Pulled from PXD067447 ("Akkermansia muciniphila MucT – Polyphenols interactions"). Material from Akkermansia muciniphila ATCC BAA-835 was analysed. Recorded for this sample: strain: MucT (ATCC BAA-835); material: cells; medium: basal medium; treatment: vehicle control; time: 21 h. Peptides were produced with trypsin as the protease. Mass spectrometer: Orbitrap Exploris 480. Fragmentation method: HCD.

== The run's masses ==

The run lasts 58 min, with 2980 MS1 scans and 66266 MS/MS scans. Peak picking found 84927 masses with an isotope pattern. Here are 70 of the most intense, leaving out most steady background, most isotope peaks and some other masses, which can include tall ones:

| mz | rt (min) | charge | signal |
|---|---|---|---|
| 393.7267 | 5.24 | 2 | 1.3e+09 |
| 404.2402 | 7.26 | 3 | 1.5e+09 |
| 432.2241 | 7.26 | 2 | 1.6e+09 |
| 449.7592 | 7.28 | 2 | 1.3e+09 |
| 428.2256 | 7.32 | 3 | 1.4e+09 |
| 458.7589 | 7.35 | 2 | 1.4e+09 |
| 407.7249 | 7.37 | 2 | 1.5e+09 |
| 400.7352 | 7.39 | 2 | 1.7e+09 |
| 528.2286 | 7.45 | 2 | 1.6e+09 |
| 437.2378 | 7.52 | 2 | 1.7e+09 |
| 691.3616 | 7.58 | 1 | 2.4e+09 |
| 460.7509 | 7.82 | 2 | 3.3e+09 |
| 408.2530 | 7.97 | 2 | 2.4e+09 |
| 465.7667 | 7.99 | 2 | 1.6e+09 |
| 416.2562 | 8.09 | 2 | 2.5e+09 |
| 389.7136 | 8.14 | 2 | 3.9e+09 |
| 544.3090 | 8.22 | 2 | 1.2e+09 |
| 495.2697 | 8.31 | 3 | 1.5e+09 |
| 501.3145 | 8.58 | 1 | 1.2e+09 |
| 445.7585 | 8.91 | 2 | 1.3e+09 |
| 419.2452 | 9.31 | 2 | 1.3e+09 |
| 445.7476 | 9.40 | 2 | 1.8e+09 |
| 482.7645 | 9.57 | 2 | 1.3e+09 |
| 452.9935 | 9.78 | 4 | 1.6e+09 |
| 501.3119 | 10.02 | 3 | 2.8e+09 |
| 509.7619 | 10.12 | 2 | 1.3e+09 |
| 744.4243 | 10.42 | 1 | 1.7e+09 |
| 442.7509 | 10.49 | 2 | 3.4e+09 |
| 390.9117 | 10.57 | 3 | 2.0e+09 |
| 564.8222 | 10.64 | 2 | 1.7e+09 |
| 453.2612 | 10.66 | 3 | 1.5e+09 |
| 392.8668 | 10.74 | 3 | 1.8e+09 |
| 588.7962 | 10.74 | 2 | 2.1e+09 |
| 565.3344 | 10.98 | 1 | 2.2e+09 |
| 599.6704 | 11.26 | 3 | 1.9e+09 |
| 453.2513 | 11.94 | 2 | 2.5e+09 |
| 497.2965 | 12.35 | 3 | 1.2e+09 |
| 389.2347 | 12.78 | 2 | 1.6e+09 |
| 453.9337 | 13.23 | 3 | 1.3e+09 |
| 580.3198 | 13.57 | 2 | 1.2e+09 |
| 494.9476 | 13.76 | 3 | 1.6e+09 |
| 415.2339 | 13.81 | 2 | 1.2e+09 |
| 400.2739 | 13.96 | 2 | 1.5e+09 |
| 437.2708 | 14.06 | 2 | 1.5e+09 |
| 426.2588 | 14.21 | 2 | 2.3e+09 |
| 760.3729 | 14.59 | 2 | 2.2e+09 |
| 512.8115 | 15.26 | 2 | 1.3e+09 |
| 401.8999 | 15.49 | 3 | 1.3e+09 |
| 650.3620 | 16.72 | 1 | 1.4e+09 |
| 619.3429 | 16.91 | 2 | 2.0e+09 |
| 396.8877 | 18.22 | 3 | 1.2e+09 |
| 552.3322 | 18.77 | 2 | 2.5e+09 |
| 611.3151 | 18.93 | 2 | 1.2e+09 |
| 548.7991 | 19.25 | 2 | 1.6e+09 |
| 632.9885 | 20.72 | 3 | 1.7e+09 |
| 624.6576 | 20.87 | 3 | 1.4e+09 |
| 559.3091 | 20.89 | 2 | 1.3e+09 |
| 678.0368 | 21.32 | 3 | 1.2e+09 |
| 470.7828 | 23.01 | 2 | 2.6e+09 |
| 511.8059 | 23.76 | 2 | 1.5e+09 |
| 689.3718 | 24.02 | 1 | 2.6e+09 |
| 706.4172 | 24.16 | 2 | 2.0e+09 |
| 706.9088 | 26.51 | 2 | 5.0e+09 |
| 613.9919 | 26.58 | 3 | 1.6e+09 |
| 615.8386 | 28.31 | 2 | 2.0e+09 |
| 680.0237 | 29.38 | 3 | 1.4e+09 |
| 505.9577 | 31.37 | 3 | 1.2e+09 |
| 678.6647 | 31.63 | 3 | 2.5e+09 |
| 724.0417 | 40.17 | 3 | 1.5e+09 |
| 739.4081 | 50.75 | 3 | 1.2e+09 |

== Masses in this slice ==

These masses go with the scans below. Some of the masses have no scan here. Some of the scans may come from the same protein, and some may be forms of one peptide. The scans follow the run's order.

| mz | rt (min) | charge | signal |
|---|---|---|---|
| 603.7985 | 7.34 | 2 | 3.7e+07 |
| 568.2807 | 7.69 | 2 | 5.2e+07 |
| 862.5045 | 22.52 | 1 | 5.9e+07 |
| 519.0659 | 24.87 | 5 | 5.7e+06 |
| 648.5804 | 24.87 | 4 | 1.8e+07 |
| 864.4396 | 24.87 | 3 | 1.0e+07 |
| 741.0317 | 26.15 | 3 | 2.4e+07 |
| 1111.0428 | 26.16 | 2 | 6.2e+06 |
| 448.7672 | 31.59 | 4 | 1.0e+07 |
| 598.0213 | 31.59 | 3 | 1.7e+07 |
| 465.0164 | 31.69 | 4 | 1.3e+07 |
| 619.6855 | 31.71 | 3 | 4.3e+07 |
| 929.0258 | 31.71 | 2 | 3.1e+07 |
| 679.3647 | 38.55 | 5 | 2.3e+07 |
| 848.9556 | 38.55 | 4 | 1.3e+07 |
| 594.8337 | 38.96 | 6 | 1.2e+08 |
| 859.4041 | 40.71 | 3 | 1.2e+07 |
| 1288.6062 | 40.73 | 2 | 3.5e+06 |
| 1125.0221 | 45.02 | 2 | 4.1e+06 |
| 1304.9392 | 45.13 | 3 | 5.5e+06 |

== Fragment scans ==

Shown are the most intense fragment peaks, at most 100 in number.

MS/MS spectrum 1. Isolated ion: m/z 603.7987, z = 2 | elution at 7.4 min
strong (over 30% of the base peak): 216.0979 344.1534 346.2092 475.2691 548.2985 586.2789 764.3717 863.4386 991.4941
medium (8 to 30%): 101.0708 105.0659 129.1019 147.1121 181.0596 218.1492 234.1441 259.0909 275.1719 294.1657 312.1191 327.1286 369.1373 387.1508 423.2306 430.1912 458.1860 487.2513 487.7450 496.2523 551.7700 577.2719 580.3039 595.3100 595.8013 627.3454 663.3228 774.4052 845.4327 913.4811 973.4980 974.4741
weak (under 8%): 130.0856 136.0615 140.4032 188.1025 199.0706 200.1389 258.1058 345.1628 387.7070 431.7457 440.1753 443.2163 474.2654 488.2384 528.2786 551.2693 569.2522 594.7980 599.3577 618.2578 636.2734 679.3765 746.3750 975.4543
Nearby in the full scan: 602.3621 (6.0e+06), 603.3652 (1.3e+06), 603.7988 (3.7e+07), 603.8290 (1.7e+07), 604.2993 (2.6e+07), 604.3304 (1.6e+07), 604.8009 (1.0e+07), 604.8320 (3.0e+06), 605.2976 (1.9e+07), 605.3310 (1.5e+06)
Plausible peptides:
1. SQQVTDAC(pam)RK | 0.70
Ions assigned:
764.3717: y6
991.4941: y8
863.4386: y7
216.0979: b2
344.1534: b3
548.2985: y4
487.7450: y8-NH3++
487.2513: y8-H2O++
101.0708: immonium Q
496.2523: y8++
663.3228: y5
147.1121: y1
974.4741: y8-NH3
129.1019: y1-H2O
973.4980: y8-H2O
845.4327: y7-H2O
327.1286: b3-NH3
551.7700: y9-NH3++
594.7980: precursor-H2O++
443.2163: b4
551.2693: y9-H2O++
199.0706: b2-NH3
188.1025: a2
130.0856: y1-NH3

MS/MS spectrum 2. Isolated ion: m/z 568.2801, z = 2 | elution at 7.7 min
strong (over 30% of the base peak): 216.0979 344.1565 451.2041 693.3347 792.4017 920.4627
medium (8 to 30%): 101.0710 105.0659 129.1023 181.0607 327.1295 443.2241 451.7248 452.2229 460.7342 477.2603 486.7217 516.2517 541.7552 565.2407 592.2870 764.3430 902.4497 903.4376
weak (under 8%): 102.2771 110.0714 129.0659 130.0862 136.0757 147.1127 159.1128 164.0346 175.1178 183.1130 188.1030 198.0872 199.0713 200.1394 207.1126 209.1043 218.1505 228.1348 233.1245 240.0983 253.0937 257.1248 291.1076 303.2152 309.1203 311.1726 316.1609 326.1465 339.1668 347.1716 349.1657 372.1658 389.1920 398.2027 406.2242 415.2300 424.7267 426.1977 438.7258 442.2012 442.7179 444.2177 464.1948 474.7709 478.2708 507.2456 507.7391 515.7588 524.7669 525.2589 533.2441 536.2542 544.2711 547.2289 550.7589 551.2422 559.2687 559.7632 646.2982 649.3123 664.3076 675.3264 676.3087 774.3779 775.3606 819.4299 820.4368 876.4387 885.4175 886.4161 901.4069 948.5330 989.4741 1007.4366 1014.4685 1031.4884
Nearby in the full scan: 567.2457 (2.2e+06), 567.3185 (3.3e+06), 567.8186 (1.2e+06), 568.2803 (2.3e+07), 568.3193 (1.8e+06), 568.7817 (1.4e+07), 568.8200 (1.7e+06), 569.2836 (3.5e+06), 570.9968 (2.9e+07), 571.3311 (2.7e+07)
Plausible peptides:
1. SQQVTDACRK | 0.99
Ions assigned:
693.3347: y6
920.4627: y8
792.4017: y7
216.0979: b2
344.1565: b3
477.2603: y4
452.2229: y8-NH3++
592.2870: y5
903.4376: y8-NH3
101.0710: immonium Q
451.7248: y8-H2O++
516.2517: y9-NH3++
129.1023: y1-H2O
460.7342: y8++
902.4497: y8-H2O
443.2241: b4
327.1295: b3-NH3
199.0713: b2-NH3
515.7588: y9-H2O++
147.1127: y1
200.1394: int QV-CO
559.7632: precursor-NH3++
389.1920: y3-NH3
228.1348: int QV
406.2242: y3
415.2300: a4
675.3264: y6-H2O
559.2687: precursor-H2O++
188.1030: a2
524.7669: y9++
676.3087: y6-NH3
130.0862: y1-NH3
1031.4884: y9-NH3
426.1977: b4-NH3
347.1716: y6++
198.0872: b2-H2O
257.1248: int QQ
316.1609: a3
544.2711: b5
303.2152: y2
326.1465: b3-H2O

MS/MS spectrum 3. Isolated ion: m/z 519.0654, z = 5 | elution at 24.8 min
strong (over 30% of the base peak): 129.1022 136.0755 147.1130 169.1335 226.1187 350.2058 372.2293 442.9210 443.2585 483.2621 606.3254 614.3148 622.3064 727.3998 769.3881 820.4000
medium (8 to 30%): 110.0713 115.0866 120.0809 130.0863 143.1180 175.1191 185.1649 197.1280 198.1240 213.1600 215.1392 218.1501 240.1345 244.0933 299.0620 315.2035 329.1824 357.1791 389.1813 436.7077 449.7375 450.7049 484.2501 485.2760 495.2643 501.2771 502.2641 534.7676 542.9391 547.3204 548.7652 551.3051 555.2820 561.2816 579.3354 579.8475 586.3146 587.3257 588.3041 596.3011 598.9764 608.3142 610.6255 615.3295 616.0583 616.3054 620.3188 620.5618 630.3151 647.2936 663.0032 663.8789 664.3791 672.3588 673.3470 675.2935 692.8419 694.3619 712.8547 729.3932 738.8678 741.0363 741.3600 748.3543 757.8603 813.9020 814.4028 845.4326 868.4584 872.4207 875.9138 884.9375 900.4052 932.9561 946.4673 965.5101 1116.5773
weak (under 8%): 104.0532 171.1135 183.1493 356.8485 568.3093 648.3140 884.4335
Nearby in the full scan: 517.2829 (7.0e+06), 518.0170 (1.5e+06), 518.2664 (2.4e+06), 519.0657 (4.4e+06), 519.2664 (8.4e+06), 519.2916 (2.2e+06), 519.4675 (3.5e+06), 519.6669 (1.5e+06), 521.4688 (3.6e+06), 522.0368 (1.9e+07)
Plausible peptides:
1. LEKGEGLPQYMKDHPVYYAGPAK | 0.99
Ions assigned:
129.1022: y1-H2O
769.3881: y7
136.0755: immonium Y
443.2585: y5
622.3064: y16+++
614.3148: b6
226.1187: int PQ
820.4000: y14++
606.3254: y6
483.2621: y9++
727.3998: b7
169.1335: int PV-CO
147.1130: y1
965.5101: y9
932.9561: y16++
738.8678: y13++
315.2035: y3
110.0713: immonium H
596.3011: b6-H2O
215.1392: a2
130.0863: y1-NH3
197.1280: int PV
673.3470: y12++
875.9138: y15-NH3++
143.1180: int GL-CO
868.4584: y8
502.2641: int LPQY
244.0933: int GEG
357.1791: int GEGL
198.1240: int PQ-CO
542.9391: b14+++
608.3142: b16+++
814.4028: b14++ 13C
218.1501: y2
389.1813: int PQY
741.0363: y20+++
884.9375: y15++ 13C
813.9020: b14++
104.0532: immonium M
648.3140: int PQYMK
884.4335: y15++
171.1135: int GL

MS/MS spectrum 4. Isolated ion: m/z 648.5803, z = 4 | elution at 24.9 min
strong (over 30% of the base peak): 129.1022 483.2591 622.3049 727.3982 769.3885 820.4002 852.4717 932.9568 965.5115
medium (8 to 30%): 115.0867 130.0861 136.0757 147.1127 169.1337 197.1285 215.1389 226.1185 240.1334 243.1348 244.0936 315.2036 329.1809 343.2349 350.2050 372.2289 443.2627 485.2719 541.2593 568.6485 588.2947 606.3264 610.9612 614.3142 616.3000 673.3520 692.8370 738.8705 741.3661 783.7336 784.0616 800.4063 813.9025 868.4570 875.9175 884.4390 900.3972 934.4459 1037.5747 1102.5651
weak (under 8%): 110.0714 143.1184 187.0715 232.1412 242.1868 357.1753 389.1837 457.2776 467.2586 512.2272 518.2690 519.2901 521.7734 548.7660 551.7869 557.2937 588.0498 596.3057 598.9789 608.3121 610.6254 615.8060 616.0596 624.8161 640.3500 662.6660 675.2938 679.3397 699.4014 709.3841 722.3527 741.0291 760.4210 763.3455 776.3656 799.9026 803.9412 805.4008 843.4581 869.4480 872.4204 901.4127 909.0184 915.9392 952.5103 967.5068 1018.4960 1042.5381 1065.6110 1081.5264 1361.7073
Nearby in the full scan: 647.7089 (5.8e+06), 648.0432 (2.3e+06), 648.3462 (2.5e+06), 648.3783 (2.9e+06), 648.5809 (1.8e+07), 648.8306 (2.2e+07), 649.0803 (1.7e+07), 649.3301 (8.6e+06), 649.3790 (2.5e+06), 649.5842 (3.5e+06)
Same neutral mass as scan 3, at another charge and at about the same time. Shared peaks include that scan's y9++, y12++, y13++, y14++, y15++, y16++, y16+++ and y20+++.
Plausible peptides:
1. LEKGEGLPQYMKDHPVYYAGPAK | 0.99
Ions assigned:
129.1022: y1-H2O
769.3885: y7
932.9568: y16++
483.2591: y9++
622.3049: y16+++
727.3982: b7
965.5115: y9
820.4002: y14++
784.0616: y21+++ 13C
215.1389: a2
226.1185: int PQ
606.3264: y6
813.9025: b14++
147.1127: y1
169.1337: int PV-CO
738.8705: y13++
136.0757: immonium Y
614.3142: b6
783.7336: y21+++
372.2289: y4
343.2349: a3
443.2627: y5
244.0936: int GEG
673.3520: y12++
875.9175: y15-NH3++
741.3661: y20+++ 13C
315.2036: y3
197.1285: int PV
868.4570: y8
243.1348: b2
1102.5651: y10
130.0861: y1-NH3
884.4390: y15++
741.0291: y20+++
588.0498: y21++++
699.4014: a7
596.3057: b6-H2O
110.0714: immonium H
709.3841: b7-H2O
952.5103: b9
557.2937: b5
608.3121: b16+++
389.1837: int PQY
679.3397: b12-NH3++
551.7869: y10++
512.2272: int MKDH
763.3455: int PQYMKD
357.1753: int GEGL
187.0715: int GE
662.6660: b17+++

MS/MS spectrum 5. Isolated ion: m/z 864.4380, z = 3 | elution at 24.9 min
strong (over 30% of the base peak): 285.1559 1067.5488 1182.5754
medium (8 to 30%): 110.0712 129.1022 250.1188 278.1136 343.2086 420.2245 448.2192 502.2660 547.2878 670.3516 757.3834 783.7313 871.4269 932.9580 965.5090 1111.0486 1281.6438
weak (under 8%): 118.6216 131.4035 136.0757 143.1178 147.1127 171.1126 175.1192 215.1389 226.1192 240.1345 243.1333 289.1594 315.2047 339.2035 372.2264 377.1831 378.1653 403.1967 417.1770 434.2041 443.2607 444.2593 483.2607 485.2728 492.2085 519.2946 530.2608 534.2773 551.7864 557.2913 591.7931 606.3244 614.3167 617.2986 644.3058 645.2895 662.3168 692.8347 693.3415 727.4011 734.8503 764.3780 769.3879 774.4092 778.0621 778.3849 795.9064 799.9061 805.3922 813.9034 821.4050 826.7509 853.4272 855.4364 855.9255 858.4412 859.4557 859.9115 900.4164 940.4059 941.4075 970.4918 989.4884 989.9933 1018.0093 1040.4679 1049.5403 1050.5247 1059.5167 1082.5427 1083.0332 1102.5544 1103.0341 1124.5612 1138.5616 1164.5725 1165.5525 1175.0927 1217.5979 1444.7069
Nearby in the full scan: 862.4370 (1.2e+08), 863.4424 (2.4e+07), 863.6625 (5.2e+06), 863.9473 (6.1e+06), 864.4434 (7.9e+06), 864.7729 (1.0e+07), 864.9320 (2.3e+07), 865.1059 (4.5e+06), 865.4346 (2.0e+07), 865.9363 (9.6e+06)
Same neutral mass as scan 4, in a different charge state and at about the same time. Shared peaks include scan 4's y6, y7, y9, y9++, y10, y10++, y16++ and y21+++.
Plausible peptides:
1. LEKGEGLPQYMKDHPVYYAGPAK | 0.99
Ions assigned:
932.9580: y16++
129.1022: y1-H2O
783.7313: y21+++
1111.0486: y20++
965.5090: y9
110.0712: immonium H
1018.0093: y18++
1102.5544: y10
727.4011: b7
372.2264: y4
858.4412: precursor-H2O+++
215.1389: a2
136.0757: immonium Y
1175.0927: y21++
813.9034: b14++
769.3879: y7
557.2913: b5
1217.5979: y11
243.1333: b2
147.1127: y1
989.9933: y17++ 13C
315.2047: y3
551.7864: y10++
1082.5427: y19++
606.3244: y6
483.2607: y9++
805.3922: b14-NH3++
443.2607: y5
853.4272: b15-H2O++
989.4884: y17++
614.3167: b6
Looks chimeric with: GINYVDPVNSPETPAR, 2+, precursor 864.93. Ions: b2 171.1126, y1 175.1192, b3 285.1559, y3 343.2086, y4 444.2593, b4 448.2192, b5 547.2878, b6 662.3168, y6 670.3516, y7 757.3834, y8 871.4269, y9 970.4918, b10 1059.5167, y10 1067.5488, y11 1182.5754, y12 1281.6438, y13 1444.7069

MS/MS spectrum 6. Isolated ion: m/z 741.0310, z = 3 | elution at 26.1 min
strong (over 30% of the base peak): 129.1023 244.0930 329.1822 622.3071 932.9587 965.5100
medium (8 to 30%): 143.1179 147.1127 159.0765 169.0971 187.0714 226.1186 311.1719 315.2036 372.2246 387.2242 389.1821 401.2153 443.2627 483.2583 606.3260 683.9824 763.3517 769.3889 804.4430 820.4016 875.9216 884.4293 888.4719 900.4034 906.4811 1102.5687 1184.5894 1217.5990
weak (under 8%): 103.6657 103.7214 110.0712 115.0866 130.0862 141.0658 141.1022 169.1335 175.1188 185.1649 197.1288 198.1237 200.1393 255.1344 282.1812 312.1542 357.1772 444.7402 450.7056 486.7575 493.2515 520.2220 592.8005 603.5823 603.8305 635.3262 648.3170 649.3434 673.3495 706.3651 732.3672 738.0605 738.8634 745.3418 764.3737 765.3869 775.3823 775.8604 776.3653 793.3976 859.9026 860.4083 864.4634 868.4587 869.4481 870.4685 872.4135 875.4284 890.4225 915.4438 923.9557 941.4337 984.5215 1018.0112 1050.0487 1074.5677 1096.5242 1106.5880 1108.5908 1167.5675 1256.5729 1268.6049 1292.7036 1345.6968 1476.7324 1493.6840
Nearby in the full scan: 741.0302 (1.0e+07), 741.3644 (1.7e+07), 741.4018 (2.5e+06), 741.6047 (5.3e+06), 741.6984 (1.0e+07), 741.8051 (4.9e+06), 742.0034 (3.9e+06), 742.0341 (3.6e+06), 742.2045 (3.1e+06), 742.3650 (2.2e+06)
Relative to scan 3, the neutral mass is about 370.22 Da lighter. Shared peaks include scan 3's y8, y9, y9++, y12++, y13++, y14++, y15++ and y16++. Shifted by that mass: that scan's b6 to 244.0930 (b3 here), b7 to 357.1772 (b4 here).
Plausible peptides:
1. GEGLPQYMKDHPVYYAGPAK | 0.99
Ions assigned:
932.9587: y16++
244.0930: b3
329.1822: a4
129.1023: y1-H2O
965.5100: y9
226.1186: int PQ
187.0714: b2
820.4016: y14++
769.3889: y7
372.2246: y4
483.2583: y9++
389.1821: int PQY
159.0765: a2
1102.5687: y10
606.3260: y6
315.2036: y3
443.2627: y5
169.0971: int PA
875.9216: y15-NH3++
884.4293: y15++
147.1127: y1
1217.5990: y11
1018.0112: y18++
357.1772: b4
923.9557: y16-H2O++
200.1393: y2-H2O
169.1335: int PV-CO
738.8634: y13++
110.0712: immonium H
868.4587: y8
198.1237: int PQ-CO
520.2220: int PQYM
141.1022: int PA-CO
1345.6968: y12
648.3170: int PQYMK
130.0862: y1-NH3
197.1288: int PV
1256.5729: b11
1476.7324: y13
673.3495: y12++
875.4284: y15-H2O++

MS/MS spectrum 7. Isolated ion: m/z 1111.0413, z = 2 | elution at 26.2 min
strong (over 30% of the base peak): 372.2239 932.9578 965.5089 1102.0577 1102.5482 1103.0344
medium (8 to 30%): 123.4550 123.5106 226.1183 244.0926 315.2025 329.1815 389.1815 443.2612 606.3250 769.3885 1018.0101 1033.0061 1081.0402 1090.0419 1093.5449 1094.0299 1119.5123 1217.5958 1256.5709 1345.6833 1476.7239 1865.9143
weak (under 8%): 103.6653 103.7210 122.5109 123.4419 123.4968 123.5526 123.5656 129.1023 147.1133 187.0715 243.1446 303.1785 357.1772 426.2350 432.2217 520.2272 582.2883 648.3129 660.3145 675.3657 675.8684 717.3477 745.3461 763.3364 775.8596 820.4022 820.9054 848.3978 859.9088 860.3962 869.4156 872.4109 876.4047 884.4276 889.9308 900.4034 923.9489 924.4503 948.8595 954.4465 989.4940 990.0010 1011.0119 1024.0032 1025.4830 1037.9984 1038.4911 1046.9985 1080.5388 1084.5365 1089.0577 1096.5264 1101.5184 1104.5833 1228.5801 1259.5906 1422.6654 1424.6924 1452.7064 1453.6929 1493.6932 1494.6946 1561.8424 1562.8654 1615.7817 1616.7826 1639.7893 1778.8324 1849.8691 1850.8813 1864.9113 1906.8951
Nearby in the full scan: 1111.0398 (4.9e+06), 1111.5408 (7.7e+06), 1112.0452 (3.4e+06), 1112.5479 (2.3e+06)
The same neutral mass as scan 6, at another charge and at about the same time. The peaks in common include that scan's y9, y11, y12, y13, y14++, y15++, y16++ and y18++.
Plausible peptides:
1. GEGLPQYMKDHPVYYAGPAK | 0.99
Ions assigned:
932.9578: y16++
372.2239: y4
965.5089: y9
244.0926: b3
443.2612: y5
315.2025: y3
329.1815: a4
606.3250: y6
1256.5709: b11
769.3885: y7
226.1183: int PQ
1217.5958: y11
1476.7239: y13
1345.6833: y12
1018.0101: y18++
1119.5123: b10
1865.9143: y16 13C
389.1815: int PQY
357.1772: b4
745.3461: b7
1864.9113: y16
820.9054: y14++ 13C
1639.7893: y14
876.4047: b8
924.4503: y16-NH3++
1038.4911: b19++ 13C
990.0010: y17++ 13C
1850.8813: b16 13C
820.4022: y14++
187.0715: b2
1616.7826: b14 13C
923.9489: y16-H2O++
129.1023: y1-H2O
426.2350: y5-NH3
1849.8691: b16
1228.5801: a11
582.2883: b6
1615.7817: b14
147.1133: y1
989.4940: y17++
1906.8951: b17
884.4276: y15++
1452.7064: b13
1778.8324: b15
1101.5184: b10-H2O
1037.9984: b19++
1424.6924: a13
848.3978: a8

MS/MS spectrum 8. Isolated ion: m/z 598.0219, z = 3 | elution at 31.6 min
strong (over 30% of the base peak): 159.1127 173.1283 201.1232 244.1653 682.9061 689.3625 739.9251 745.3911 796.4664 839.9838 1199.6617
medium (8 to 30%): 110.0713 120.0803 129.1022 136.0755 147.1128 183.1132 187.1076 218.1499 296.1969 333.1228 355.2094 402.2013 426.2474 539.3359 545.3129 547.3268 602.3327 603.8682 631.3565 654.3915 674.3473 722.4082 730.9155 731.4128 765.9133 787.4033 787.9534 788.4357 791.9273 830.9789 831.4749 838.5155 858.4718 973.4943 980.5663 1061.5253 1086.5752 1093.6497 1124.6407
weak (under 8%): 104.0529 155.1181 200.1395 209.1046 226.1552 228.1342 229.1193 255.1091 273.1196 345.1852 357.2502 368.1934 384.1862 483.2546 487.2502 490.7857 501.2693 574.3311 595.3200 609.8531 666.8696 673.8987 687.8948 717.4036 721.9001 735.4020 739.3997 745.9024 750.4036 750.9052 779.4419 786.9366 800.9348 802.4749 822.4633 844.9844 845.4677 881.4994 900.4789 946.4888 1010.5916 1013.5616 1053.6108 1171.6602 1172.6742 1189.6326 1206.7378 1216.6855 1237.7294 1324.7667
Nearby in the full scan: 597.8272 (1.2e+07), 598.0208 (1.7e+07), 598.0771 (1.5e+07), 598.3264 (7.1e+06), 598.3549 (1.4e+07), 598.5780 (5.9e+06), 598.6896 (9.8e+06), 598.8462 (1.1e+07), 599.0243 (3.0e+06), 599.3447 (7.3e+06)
Plausible peptides:
1. LSLNGTIIVARDIAHAK | 0.99
Ions assigned:
739.9251: y14++
839.9838: y16++
682.9061: y13++
796.4664: y15++
173.1283: a2
201.1232: b2
129.1022: y1-H2O
110.0713: immonium H
731.4128: y14-NH3++
831.4749: y16-NH3++
603.8682: y11++
218.1499: y2
654.3915: y12++
787.9534: b15++
296.1969: b3-H2O
355.2094: y3
547.3268: y10++
147.1128: y1
1093.6497: y10
730.9155: y14-H2O++
980.5663: y9
183.1132: b2-H2O
539.3359: y5
830.9789: y16-H2O++
426.2474: y4
881.4994: y8
673.8987: y13-H2O++
209.1046: int AH
1206.7378: y11
228.1342: int LN
490.7857: y9++
229.1193: int DI
273.1196: int NGT
779.4419: b15-NH3++
200.1395: y2-H2O
255.1091: int NGT-H2O
Looks chimeric with: SVTRTEALDLIKDGTVSGGMIPK, 4+, precursor 597.83. Ions: b2 187.1076, y2 244.1653, y3 357.2502, y5 545.3129, y6 602.3327, b6 674.3473, y7 689.3625, y8 788.4357, b8 858.4718, b9 973.4943, y11 1061.5253, b10 1086.5752, y12 1189.6326, b11 1199.6617

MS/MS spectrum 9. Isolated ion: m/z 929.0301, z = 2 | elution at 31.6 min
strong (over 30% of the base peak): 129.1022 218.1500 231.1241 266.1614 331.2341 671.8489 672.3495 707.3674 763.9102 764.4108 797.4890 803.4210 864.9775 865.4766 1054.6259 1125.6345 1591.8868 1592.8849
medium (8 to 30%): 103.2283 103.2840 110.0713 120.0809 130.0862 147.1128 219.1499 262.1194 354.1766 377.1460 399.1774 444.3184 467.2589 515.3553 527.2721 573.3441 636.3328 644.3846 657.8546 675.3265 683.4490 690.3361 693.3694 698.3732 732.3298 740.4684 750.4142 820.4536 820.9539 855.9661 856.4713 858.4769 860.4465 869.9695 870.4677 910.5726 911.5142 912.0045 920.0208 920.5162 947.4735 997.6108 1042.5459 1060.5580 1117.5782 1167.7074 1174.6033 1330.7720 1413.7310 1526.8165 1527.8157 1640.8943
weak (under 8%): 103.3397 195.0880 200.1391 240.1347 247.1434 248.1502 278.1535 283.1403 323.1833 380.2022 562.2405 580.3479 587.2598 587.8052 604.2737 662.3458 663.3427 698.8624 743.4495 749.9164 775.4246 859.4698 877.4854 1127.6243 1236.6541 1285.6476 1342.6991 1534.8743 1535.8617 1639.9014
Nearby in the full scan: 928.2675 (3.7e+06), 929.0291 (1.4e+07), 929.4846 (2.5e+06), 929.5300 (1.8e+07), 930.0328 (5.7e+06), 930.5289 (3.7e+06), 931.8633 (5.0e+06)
Plausible peptides:
1. KHGGFYLGSIGGPAAILAK | 0.90
Ions assigned:
707.3674: b15++
865.4766: y18++ 13C
864.9775: y18++
764.4108: b16++ 13C
331.2341: y3
763.9102: b16++
129.1022: y1-H2O
672.3495: b14++ 13C
1054.6259: y12
266.1614: b2
671.8489: b14++
797.4890: y9
218.1500: y2
803.4210: b7
1592.8849: y17 13C
1591.8868: y17
920.5162: precursor-NH3++
820.9539: b17++ 13C
856.4713: y18-NH3++
147.1128: y1
110.0713: immonium H
690.3361: b6
1167.7074: y13
444.3184: y4
1060.5580: b10
1527.8157: b16 13C
820.4536: b17++
1413.7310: b15
1330.7720: y14
1526.8165: b16
527.2721: b5
855.9661: b18++
1174.6033: b12
120.0809: immonium F
740.4684: y8
920.0208: precursor-H2O++
1117.5782: b11
683.4490: y7
515.3553: y5
947.4735: b9
910.5726: y10
860.4465: b8
997.6108: y11
1640.8943: b17 13C
636.3328: b13++
130.0862: y1-NH3
1042.5459: b10-H2O
399.1774: int HGGF
698.8624: b15-NH3++
1639.9014: b17
323.1833: b3
240.1347: int PAA
1342.6991: b14
775.4246: a7
248.1502: b2-H2O
587.8052: b12++
195.0880: int HG
200.1391: y2-H2O
663.3427: b14-NH3++
380.2022: b4
1534.8743: y16
283.1403: int GGPA
662.3458: a6
Looks chimeric with: FNDLNQPAVDVAPVVMK, 2+, precursor 928.98. Ions: b2 262.1194, y2 278.1535, b3 377.1460, y5 573.3441, b5 604.2737, y6 644.3846, b6 732.3298, y7 743.4495, y8 858.4769, y11 1125.6345

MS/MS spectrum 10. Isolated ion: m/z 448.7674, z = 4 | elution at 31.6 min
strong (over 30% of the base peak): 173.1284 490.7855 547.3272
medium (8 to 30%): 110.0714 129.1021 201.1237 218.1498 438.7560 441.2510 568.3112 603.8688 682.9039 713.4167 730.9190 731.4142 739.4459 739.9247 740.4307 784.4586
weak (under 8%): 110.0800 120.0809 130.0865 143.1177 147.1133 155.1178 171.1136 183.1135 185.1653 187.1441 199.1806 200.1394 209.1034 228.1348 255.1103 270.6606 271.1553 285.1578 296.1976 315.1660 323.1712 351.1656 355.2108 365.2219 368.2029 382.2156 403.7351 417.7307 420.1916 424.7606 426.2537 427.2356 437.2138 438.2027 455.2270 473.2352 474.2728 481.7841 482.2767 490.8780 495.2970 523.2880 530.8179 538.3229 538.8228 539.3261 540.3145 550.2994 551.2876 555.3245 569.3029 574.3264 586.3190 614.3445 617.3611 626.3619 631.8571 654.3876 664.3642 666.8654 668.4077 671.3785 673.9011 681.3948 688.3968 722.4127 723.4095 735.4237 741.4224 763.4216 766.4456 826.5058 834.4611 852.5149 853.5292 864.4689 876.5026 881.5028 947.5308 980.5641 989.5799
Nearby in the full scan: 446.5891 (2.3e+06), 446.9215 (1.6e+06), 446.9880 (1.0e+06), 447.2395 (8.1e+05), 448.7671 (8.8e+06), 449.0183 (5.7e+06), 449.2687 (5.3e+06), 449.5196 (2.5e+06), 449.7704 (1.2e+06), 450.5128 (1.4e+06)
Same neutral mass as scan 8, in a different charge state and at about the same time. Recurring here: scan 8's y8, y9, y9++, y10++, y11++, y12++, y13++ and y14++.
Plausible peptides:
1. LSLNGTIIVARDIAHAK | 0.99
Ions assigned:
547.3272: y10++
490.7855: y9++
173.1284: a2
603.8688: y11++
740.4307: y14++ 13C
110.0714: immonium H
441.2510: y8++
739.9247: y14++
129.1021: y1-H2O
218.1498: y2
731.4142: y14-NH3++
201.1237: b2
682.9039: y13++
568.3112: b6-H2O
730.9190: y14-H2O++
482.2767: y9-NH3++
355.2108: y3
147.1133: y1
654.3876: y12++
539.3261: y5
200.1394: y2-H2O
437.2138: int DIAH
209.1034: int AH
365.2219: y10+++
980.5641: y9
681.3948: b7-H2O
673.9011: y13-H2O++
228.1348: int LN
285.1578: int LNG
481.7841: y9-H2O++
586.3190: b6
130.0865: y1-NH3
538.3229: y10-H2O++
881.5028: y8
864.4689: y8-NH3
183.1135: b2-H2O
296.1976: b3-H2O
315.1660: int SLN
143.1177: int VA-CO
171.1136: int VA

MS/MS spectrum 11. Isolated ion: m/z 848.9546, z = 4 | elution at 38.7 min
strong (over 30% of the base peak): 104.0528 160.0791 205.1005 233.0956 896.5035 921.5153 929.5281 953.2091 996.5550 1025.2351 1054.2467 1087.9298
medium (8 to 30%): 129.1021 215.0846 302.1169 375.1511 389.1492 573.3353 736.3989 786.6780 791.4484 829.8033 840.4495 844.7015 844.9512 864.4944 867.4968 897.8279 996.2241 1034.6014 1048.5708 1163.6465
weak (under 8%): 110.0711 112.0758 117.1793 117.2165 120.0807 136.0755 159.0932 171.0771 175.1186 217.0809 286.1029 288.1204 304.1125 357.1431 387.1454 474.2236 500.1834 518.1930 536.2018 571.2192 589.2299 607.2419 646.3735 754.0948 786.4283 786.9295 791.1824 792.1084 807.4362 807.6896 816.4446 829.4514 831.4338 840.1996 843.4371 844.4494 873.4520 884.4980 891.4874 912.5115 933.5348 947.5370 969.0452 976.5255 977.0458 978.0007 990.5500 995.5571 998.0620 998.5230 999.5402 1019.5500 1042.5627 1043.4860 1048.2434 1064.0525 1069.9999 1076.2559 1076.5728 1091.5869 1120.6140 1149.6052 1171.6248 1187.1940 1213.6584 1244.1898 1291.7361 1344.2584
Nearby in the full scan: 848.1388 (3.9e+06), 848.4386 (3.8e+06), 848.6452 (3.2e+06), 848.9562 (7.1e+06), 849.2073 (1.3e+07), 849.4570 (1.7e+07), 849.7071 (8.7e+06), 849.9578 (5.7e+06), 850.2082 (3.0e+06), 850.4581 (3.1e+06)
Plausible peptides:
1. MTSSEAVSIDLNRPMKEVLKELGKYPVTTR | 0.99
Ions assigned:
1054.2467: y28+++
896.5035: y23+++
205.1005: a2
953.2091: y25+++
996.5550: y26+++ 13C
929.5281: y24+++
233.0956: b2
104.0528: immonium M
1087.9298: y29+++
1025.2351: y27+++
921.5153: y8
573.3353: y5
736.3989: y6
996.2241: y26+++
302.1169: b3-H2O
1163.6465: y10
1034.6014: y9
215.0846: b2-H2O
844.7015: precursor-NH3++++
791.4484: y20+++
867.4968: y22+++
375.1511: int SSEA
844.9512: precursor-NH3++++ 13C
864.4944: y7
389.1492: b4-H2O
829.8033: y21+++
1344.2584: y23++
518.1930: b5-H2O
286.1029: int SSE-H2O
175.1186: y1
646.3735: y11++
607.2419: b6
1291.7361: y11
844.4494: precursor-H2O++++
536.2018: b5
589.2299: b6-H2O
288.1204: int SEA
304.1125: int SSE
217.0809: int SE
136.0755: immonium Y
1244.1898: y21++

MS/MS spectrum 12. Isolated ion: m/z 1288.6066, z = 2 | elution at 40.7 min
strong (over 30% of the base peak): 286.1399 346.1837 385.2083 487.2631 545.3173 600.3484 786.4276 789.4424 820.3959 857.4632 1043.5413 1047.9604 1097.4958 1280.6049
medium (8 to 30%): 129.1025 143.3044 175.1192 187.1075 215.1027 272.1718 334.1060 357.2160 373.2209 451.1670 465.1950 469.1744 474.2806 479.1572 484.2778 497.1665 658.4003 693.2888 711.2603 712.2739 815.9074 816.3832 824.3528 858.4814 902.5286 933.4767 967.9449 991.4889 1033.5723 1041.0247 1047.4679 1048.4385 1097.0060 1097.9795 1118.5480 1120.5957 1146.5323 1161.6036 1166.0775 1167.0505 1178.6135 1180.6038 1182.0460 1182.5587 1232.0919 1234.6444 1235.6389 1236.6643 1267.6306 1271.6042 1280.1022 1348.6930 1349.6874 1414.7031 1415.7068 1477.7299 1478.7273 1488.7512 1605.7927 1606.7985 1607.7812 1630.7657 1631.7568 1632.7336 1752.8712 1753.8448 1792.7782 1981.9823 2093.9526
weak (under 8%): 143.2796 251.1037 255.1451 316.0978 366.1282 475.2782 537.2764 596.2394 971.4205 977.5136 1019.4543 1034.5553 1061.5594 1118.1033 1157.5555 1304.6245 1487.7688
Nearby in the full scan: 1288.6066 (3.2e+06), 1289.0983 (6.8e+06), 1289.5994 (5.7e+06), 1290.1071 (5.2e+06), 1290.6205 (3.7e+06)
Plausible peptides:
1. MDSYVDLFQENGGSMIMIAKGNR | 0.99
Ions assigned:
1280.6049: precursor-NH3++ 13C
545.3173: y5
346.1837: y3
789.4424: y7
1349.6874: y13 13C
474.2806: y4
1606.7985: y15 13C
1280.1022: precursor-NH3++
1235.6389: y12 13C
1348.6930: y13
1478.7273: y14 13C
658.4003: y6
711.2603: b6
1234.6444: y12
175.1192: y1
1477.7299: y14
479.1572: b4-H2O
933.4767: y17++
334.1060: b3
1605.7927: y15
1752.8712: y16
824.3528: b7
1033.5723: y9
497.1665: b4
469.1744: a4
902.5286: y8
1120.5957: y10
971.4205: b8
366.1282: int DSY
316.0978: b3-H2O
596.2394: b5

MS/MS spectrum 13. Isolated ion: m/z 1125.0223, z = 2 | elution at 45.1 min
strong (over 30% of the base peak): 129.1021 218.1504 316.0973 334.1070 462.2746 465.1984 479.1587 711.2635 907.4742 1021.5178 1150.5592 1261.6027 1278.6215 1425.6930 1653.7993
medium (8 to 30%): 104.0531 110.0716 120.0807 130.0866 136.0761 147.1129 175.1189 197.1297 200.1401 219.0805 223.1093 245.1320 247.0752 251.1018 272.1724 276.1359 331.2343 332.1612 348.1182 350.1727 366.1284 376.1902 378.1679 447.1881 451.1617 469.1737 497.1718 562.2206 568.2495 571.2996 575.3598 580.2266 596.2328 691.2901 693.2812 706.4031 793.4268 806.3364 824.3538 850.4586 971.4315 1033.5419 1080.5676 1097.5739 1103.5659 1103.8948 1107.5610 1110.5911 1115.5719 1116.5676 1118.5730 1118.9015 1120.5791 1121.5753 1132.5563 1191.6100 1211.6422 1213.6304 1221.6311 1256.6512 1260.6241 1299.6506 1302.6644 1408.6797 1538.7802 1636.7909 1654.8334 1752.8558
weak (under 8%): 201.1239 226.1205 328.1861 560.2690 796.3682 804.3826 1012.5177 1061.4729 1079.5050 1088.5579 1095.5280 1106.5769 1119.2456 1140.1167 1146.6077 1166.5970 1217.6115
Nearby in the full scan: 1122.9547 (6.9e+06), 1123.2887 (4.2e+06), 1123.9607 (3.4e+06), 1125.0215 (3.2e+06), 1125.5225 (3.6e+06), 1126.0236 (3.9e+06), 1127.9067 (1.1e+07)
Against scan 12, the neutral mass is about 327.17 Da lighter. Shared peaks include that scan's b3, b4, b5, b6 and b7. Shifted by that mass: scan 12's y4 to 147.1129 (y1 here), y5 to 218.1504 (y2 here), y6 to 331.2343 (y3 here), y7 to 462.2746 (y4 here), y8 to 575.3598 (y5 here).
Plausible peptides:
1. MDSYVDLFQENGGSMIMIAK | 0.99
Ions assigned:
1425.6930: y13
1278.6215: y12
1150.5592: y11
1021.5178: y10
462.2746: y4
218.1504: y2
334.1070: b3
1653.7993: y15
129.1021: y1-H2O
907.4742: y9
1261.6027: y12-NH3
479.1587: b4-H2O
465.1984: int DSYV
711.2635: b6
316.0973: b3-H2O
331.2343: y3
497.1718: b4
469.1737: a4
1538.7802: y14
120.0807: immonium F
247.0752: b2
136.0761: immonium Y
348.1182: int DSY-H2O
251.1018: int SY
366.1284: int DSY
575.3598: y5
596.2328: b5
104.0531: immonium M
147.1129: y1
378.1679: int YVD
850.4586: y8
824.3538: b7
793.4268: y7
1132.5563: y11-H2O
223.1093: int SY-CO
1752.8558: y16
200.1401: y2-H2O
706.4031: y6
130.0866: y1-NH3
350.1727: int SYV
376.1902: int DLF
245.1320: int MI
332.1612: int SYV-H2O
219.0805: a2
276.1359: int FQ
806.3364: b7-H2O
328.1861: int VDL
201.1239: y2-NH3

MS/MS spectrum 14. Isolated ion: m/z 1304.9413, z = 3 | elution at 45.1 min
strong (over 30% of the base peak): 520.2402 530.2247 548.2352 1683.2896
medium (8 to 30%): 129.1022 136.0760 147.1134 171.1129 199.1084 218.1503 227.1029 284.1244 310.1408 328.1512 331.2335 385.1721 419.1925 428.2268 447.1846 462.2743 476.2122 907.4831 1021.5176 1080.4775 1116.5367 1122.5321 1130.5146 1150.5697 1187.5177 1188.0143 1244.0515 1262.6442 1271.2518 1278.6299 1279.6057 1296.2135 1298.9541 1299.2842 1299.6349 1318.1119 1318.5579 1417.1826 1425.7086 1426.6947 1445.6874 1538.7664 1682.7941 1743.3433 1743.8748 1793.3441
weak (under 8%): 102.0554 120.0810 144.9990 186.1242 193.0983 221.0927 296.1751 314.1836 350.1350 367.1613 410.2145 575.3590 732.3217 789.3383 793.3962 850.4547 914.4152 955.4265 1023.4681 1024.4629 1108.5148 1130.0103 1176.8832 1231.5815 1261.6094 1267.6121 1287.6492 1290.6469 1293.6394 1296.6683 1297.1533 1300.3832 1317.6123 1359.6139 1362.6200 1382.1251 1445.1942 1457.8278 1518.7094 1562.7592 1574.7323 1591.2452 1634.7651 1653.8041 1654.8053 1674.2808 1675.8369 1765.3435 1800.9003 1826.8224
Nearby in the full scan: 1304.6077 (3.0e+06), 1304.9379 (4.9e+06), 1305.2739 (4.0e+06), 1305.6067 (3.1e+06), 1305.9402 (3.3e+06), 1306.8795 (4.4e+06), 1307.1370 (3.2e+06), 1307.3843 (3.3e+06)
Plausible peptides:
1. TPEGYPSGSFGPTTAGRMDSYVDLFQ(deam)ENGGSMIMIAK | 0.40
2. TPEGYPSGSFGPTTAGRMDSYVDLFQENGGSMIMIAK via the M+1 peak | 0.40
Ions assigned for the first candidate:
1683.2896: y32++
520.2402: a5
548.2352: b5
530.2247: b5-H2O
385.1721: b4
462.2743: y4
218.1503: y2
1188.0143: b23++ 13C
199.1084: b2
1445.6874: y27++
1318.1119: y24++
1021.5176: y10
1150.5697: y11
129.1022: y1-H2O
1271.2518: y36+++
328.1512: b3
1279.6057: y12
171.1129: a2
331.2335: y3
227.1029: int PE
1793.3441: y34++
284.1244: int PEG
1187.5177: b23++
907.4831: y9
476.2122: int PSGSF
1130.5146: b22++ 13C
1417.1826: y26++
1426.6947: y13
147.1134: y1
1080.4775: b11
310.1408: b3-H2O
136.0760: immonium Y
1244.0515: b24++
1591.2452: y30++
350.1350: int EGY
1634.7651: y31++
1317.6123: b25++
1267.6121: y23++
575.3590: y5
1674.2808: y32-H2O++
850.4547: y8
120.0810: immonium F
1382.1251: b26++
1654.8053: y15
102.0554: immonium E
1261.6094: y12-H2O
955.4265: b19++
789.3383: b8
367.1613: b4-H2O
1130.0103: b22++
1359.6139: y25-H2O++
221.0927: int GY
732.3217: b7
193.0983: int GY-CO

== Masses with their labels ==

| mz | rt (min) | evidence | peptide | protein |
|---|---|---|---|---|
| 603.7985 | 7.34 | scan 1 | SQQVTDAC(pam)RK (uncertain) | Fumarate hydratase class I (B2UPS4), if the peptide is right |
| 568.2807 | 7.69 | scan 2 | SQQVTDACRK | Fumarate hydratase class I (B2UPS4) |
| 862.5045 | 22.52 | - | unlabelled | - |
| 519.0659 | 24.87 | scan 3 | LEKGEGLPQYMKDHPVYYAGPAK | Fumarate hydratase class I (B2UPS4) |
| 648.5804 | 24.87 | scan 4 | LEKGEGLPQYMKDHPVYYAGPAK | Fumarate hydratase class I (B2UPS4) |
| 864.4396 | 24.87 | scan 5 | LEKGEGLPQYMKDHPVYYAGPAK | Fumarate hydratase class I (B2UPS4) |
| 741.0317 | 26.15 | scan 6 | GEGLPQYMKDHPVYYAGPAK | Fumarate hydratase class I (B2UPS4) |
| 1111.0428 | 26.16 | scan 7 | GEGLPQYMKDHPVYYAGPAK | Fumarate hydratase class I (B2UPS4) |
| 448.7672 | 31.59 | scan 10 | LSLNGTIIVARDIAHAK | Fumarate hydratase class I (B2UPS4) |
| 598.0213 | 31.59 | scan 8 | LSLNGTIIVARDIAHAK | Fumarate hydratase class I (B2UPS4) |
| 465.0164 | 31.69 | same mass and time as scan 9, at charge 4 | KHGGFYLGSIGGPAAILAK | Fumarate hydratase class I (B2UPS4) |
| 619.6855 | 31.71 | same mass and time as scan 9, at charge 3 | KHGGFYLGSIGGPAAILAK | Fumarate hydratase class I (B2UPS4) |
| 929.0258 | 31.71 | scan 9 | KHGGFYLGSIGGPAAILAK | Fumarate hydratase class I (B2UPS4) |
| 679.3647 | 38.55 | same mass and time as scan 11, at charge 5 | MTSSEAVSIDLNRPMKEVLKELGKYPVTTR | Fumarate hydratase class I (B2UPS4) |
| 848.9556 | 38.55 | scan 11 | MTSSEAVSIDLNRPMKEVLKELGKYPVTTR | Fumarate hydratase class I (B2UPS4) |
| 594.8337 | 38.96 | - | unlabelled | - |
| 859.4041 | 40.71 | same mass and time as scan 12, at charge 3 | MDSYVDLFQENGGSMIMIAKGNR | Fumarate hydratase class I (B2UPS4) |
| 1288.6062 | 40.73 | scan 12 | MDSYVDLFQENGGSMIMIAKGNR | Fumarate hydratase class I (B2UPS4) |
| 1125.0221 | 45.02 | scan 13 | MDSYVDLFQENGGSMIMIAK | Fumarate hydratase class I (B2UPS4) |
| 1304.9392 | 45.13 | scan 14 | TPEGYPSGSFGPTTAGRMDSYVDLFQ(deam)ENGGSMIMIAK (only a guess) | Fumarate hydratase class I (B2UPS4), if the peptide is right |

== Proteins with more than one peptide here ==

- Scans 2, 3, 4, 5, 6, 7, 8, 9, 10, 11, 12 and 13: 8 peptides of Fumarate hydratase class I (Amuc_2144, B2UPS4). These scans cover residues 352-398, 403-425 and 443-493 of its 548 residues. Scans 1 and 14 may belong here too.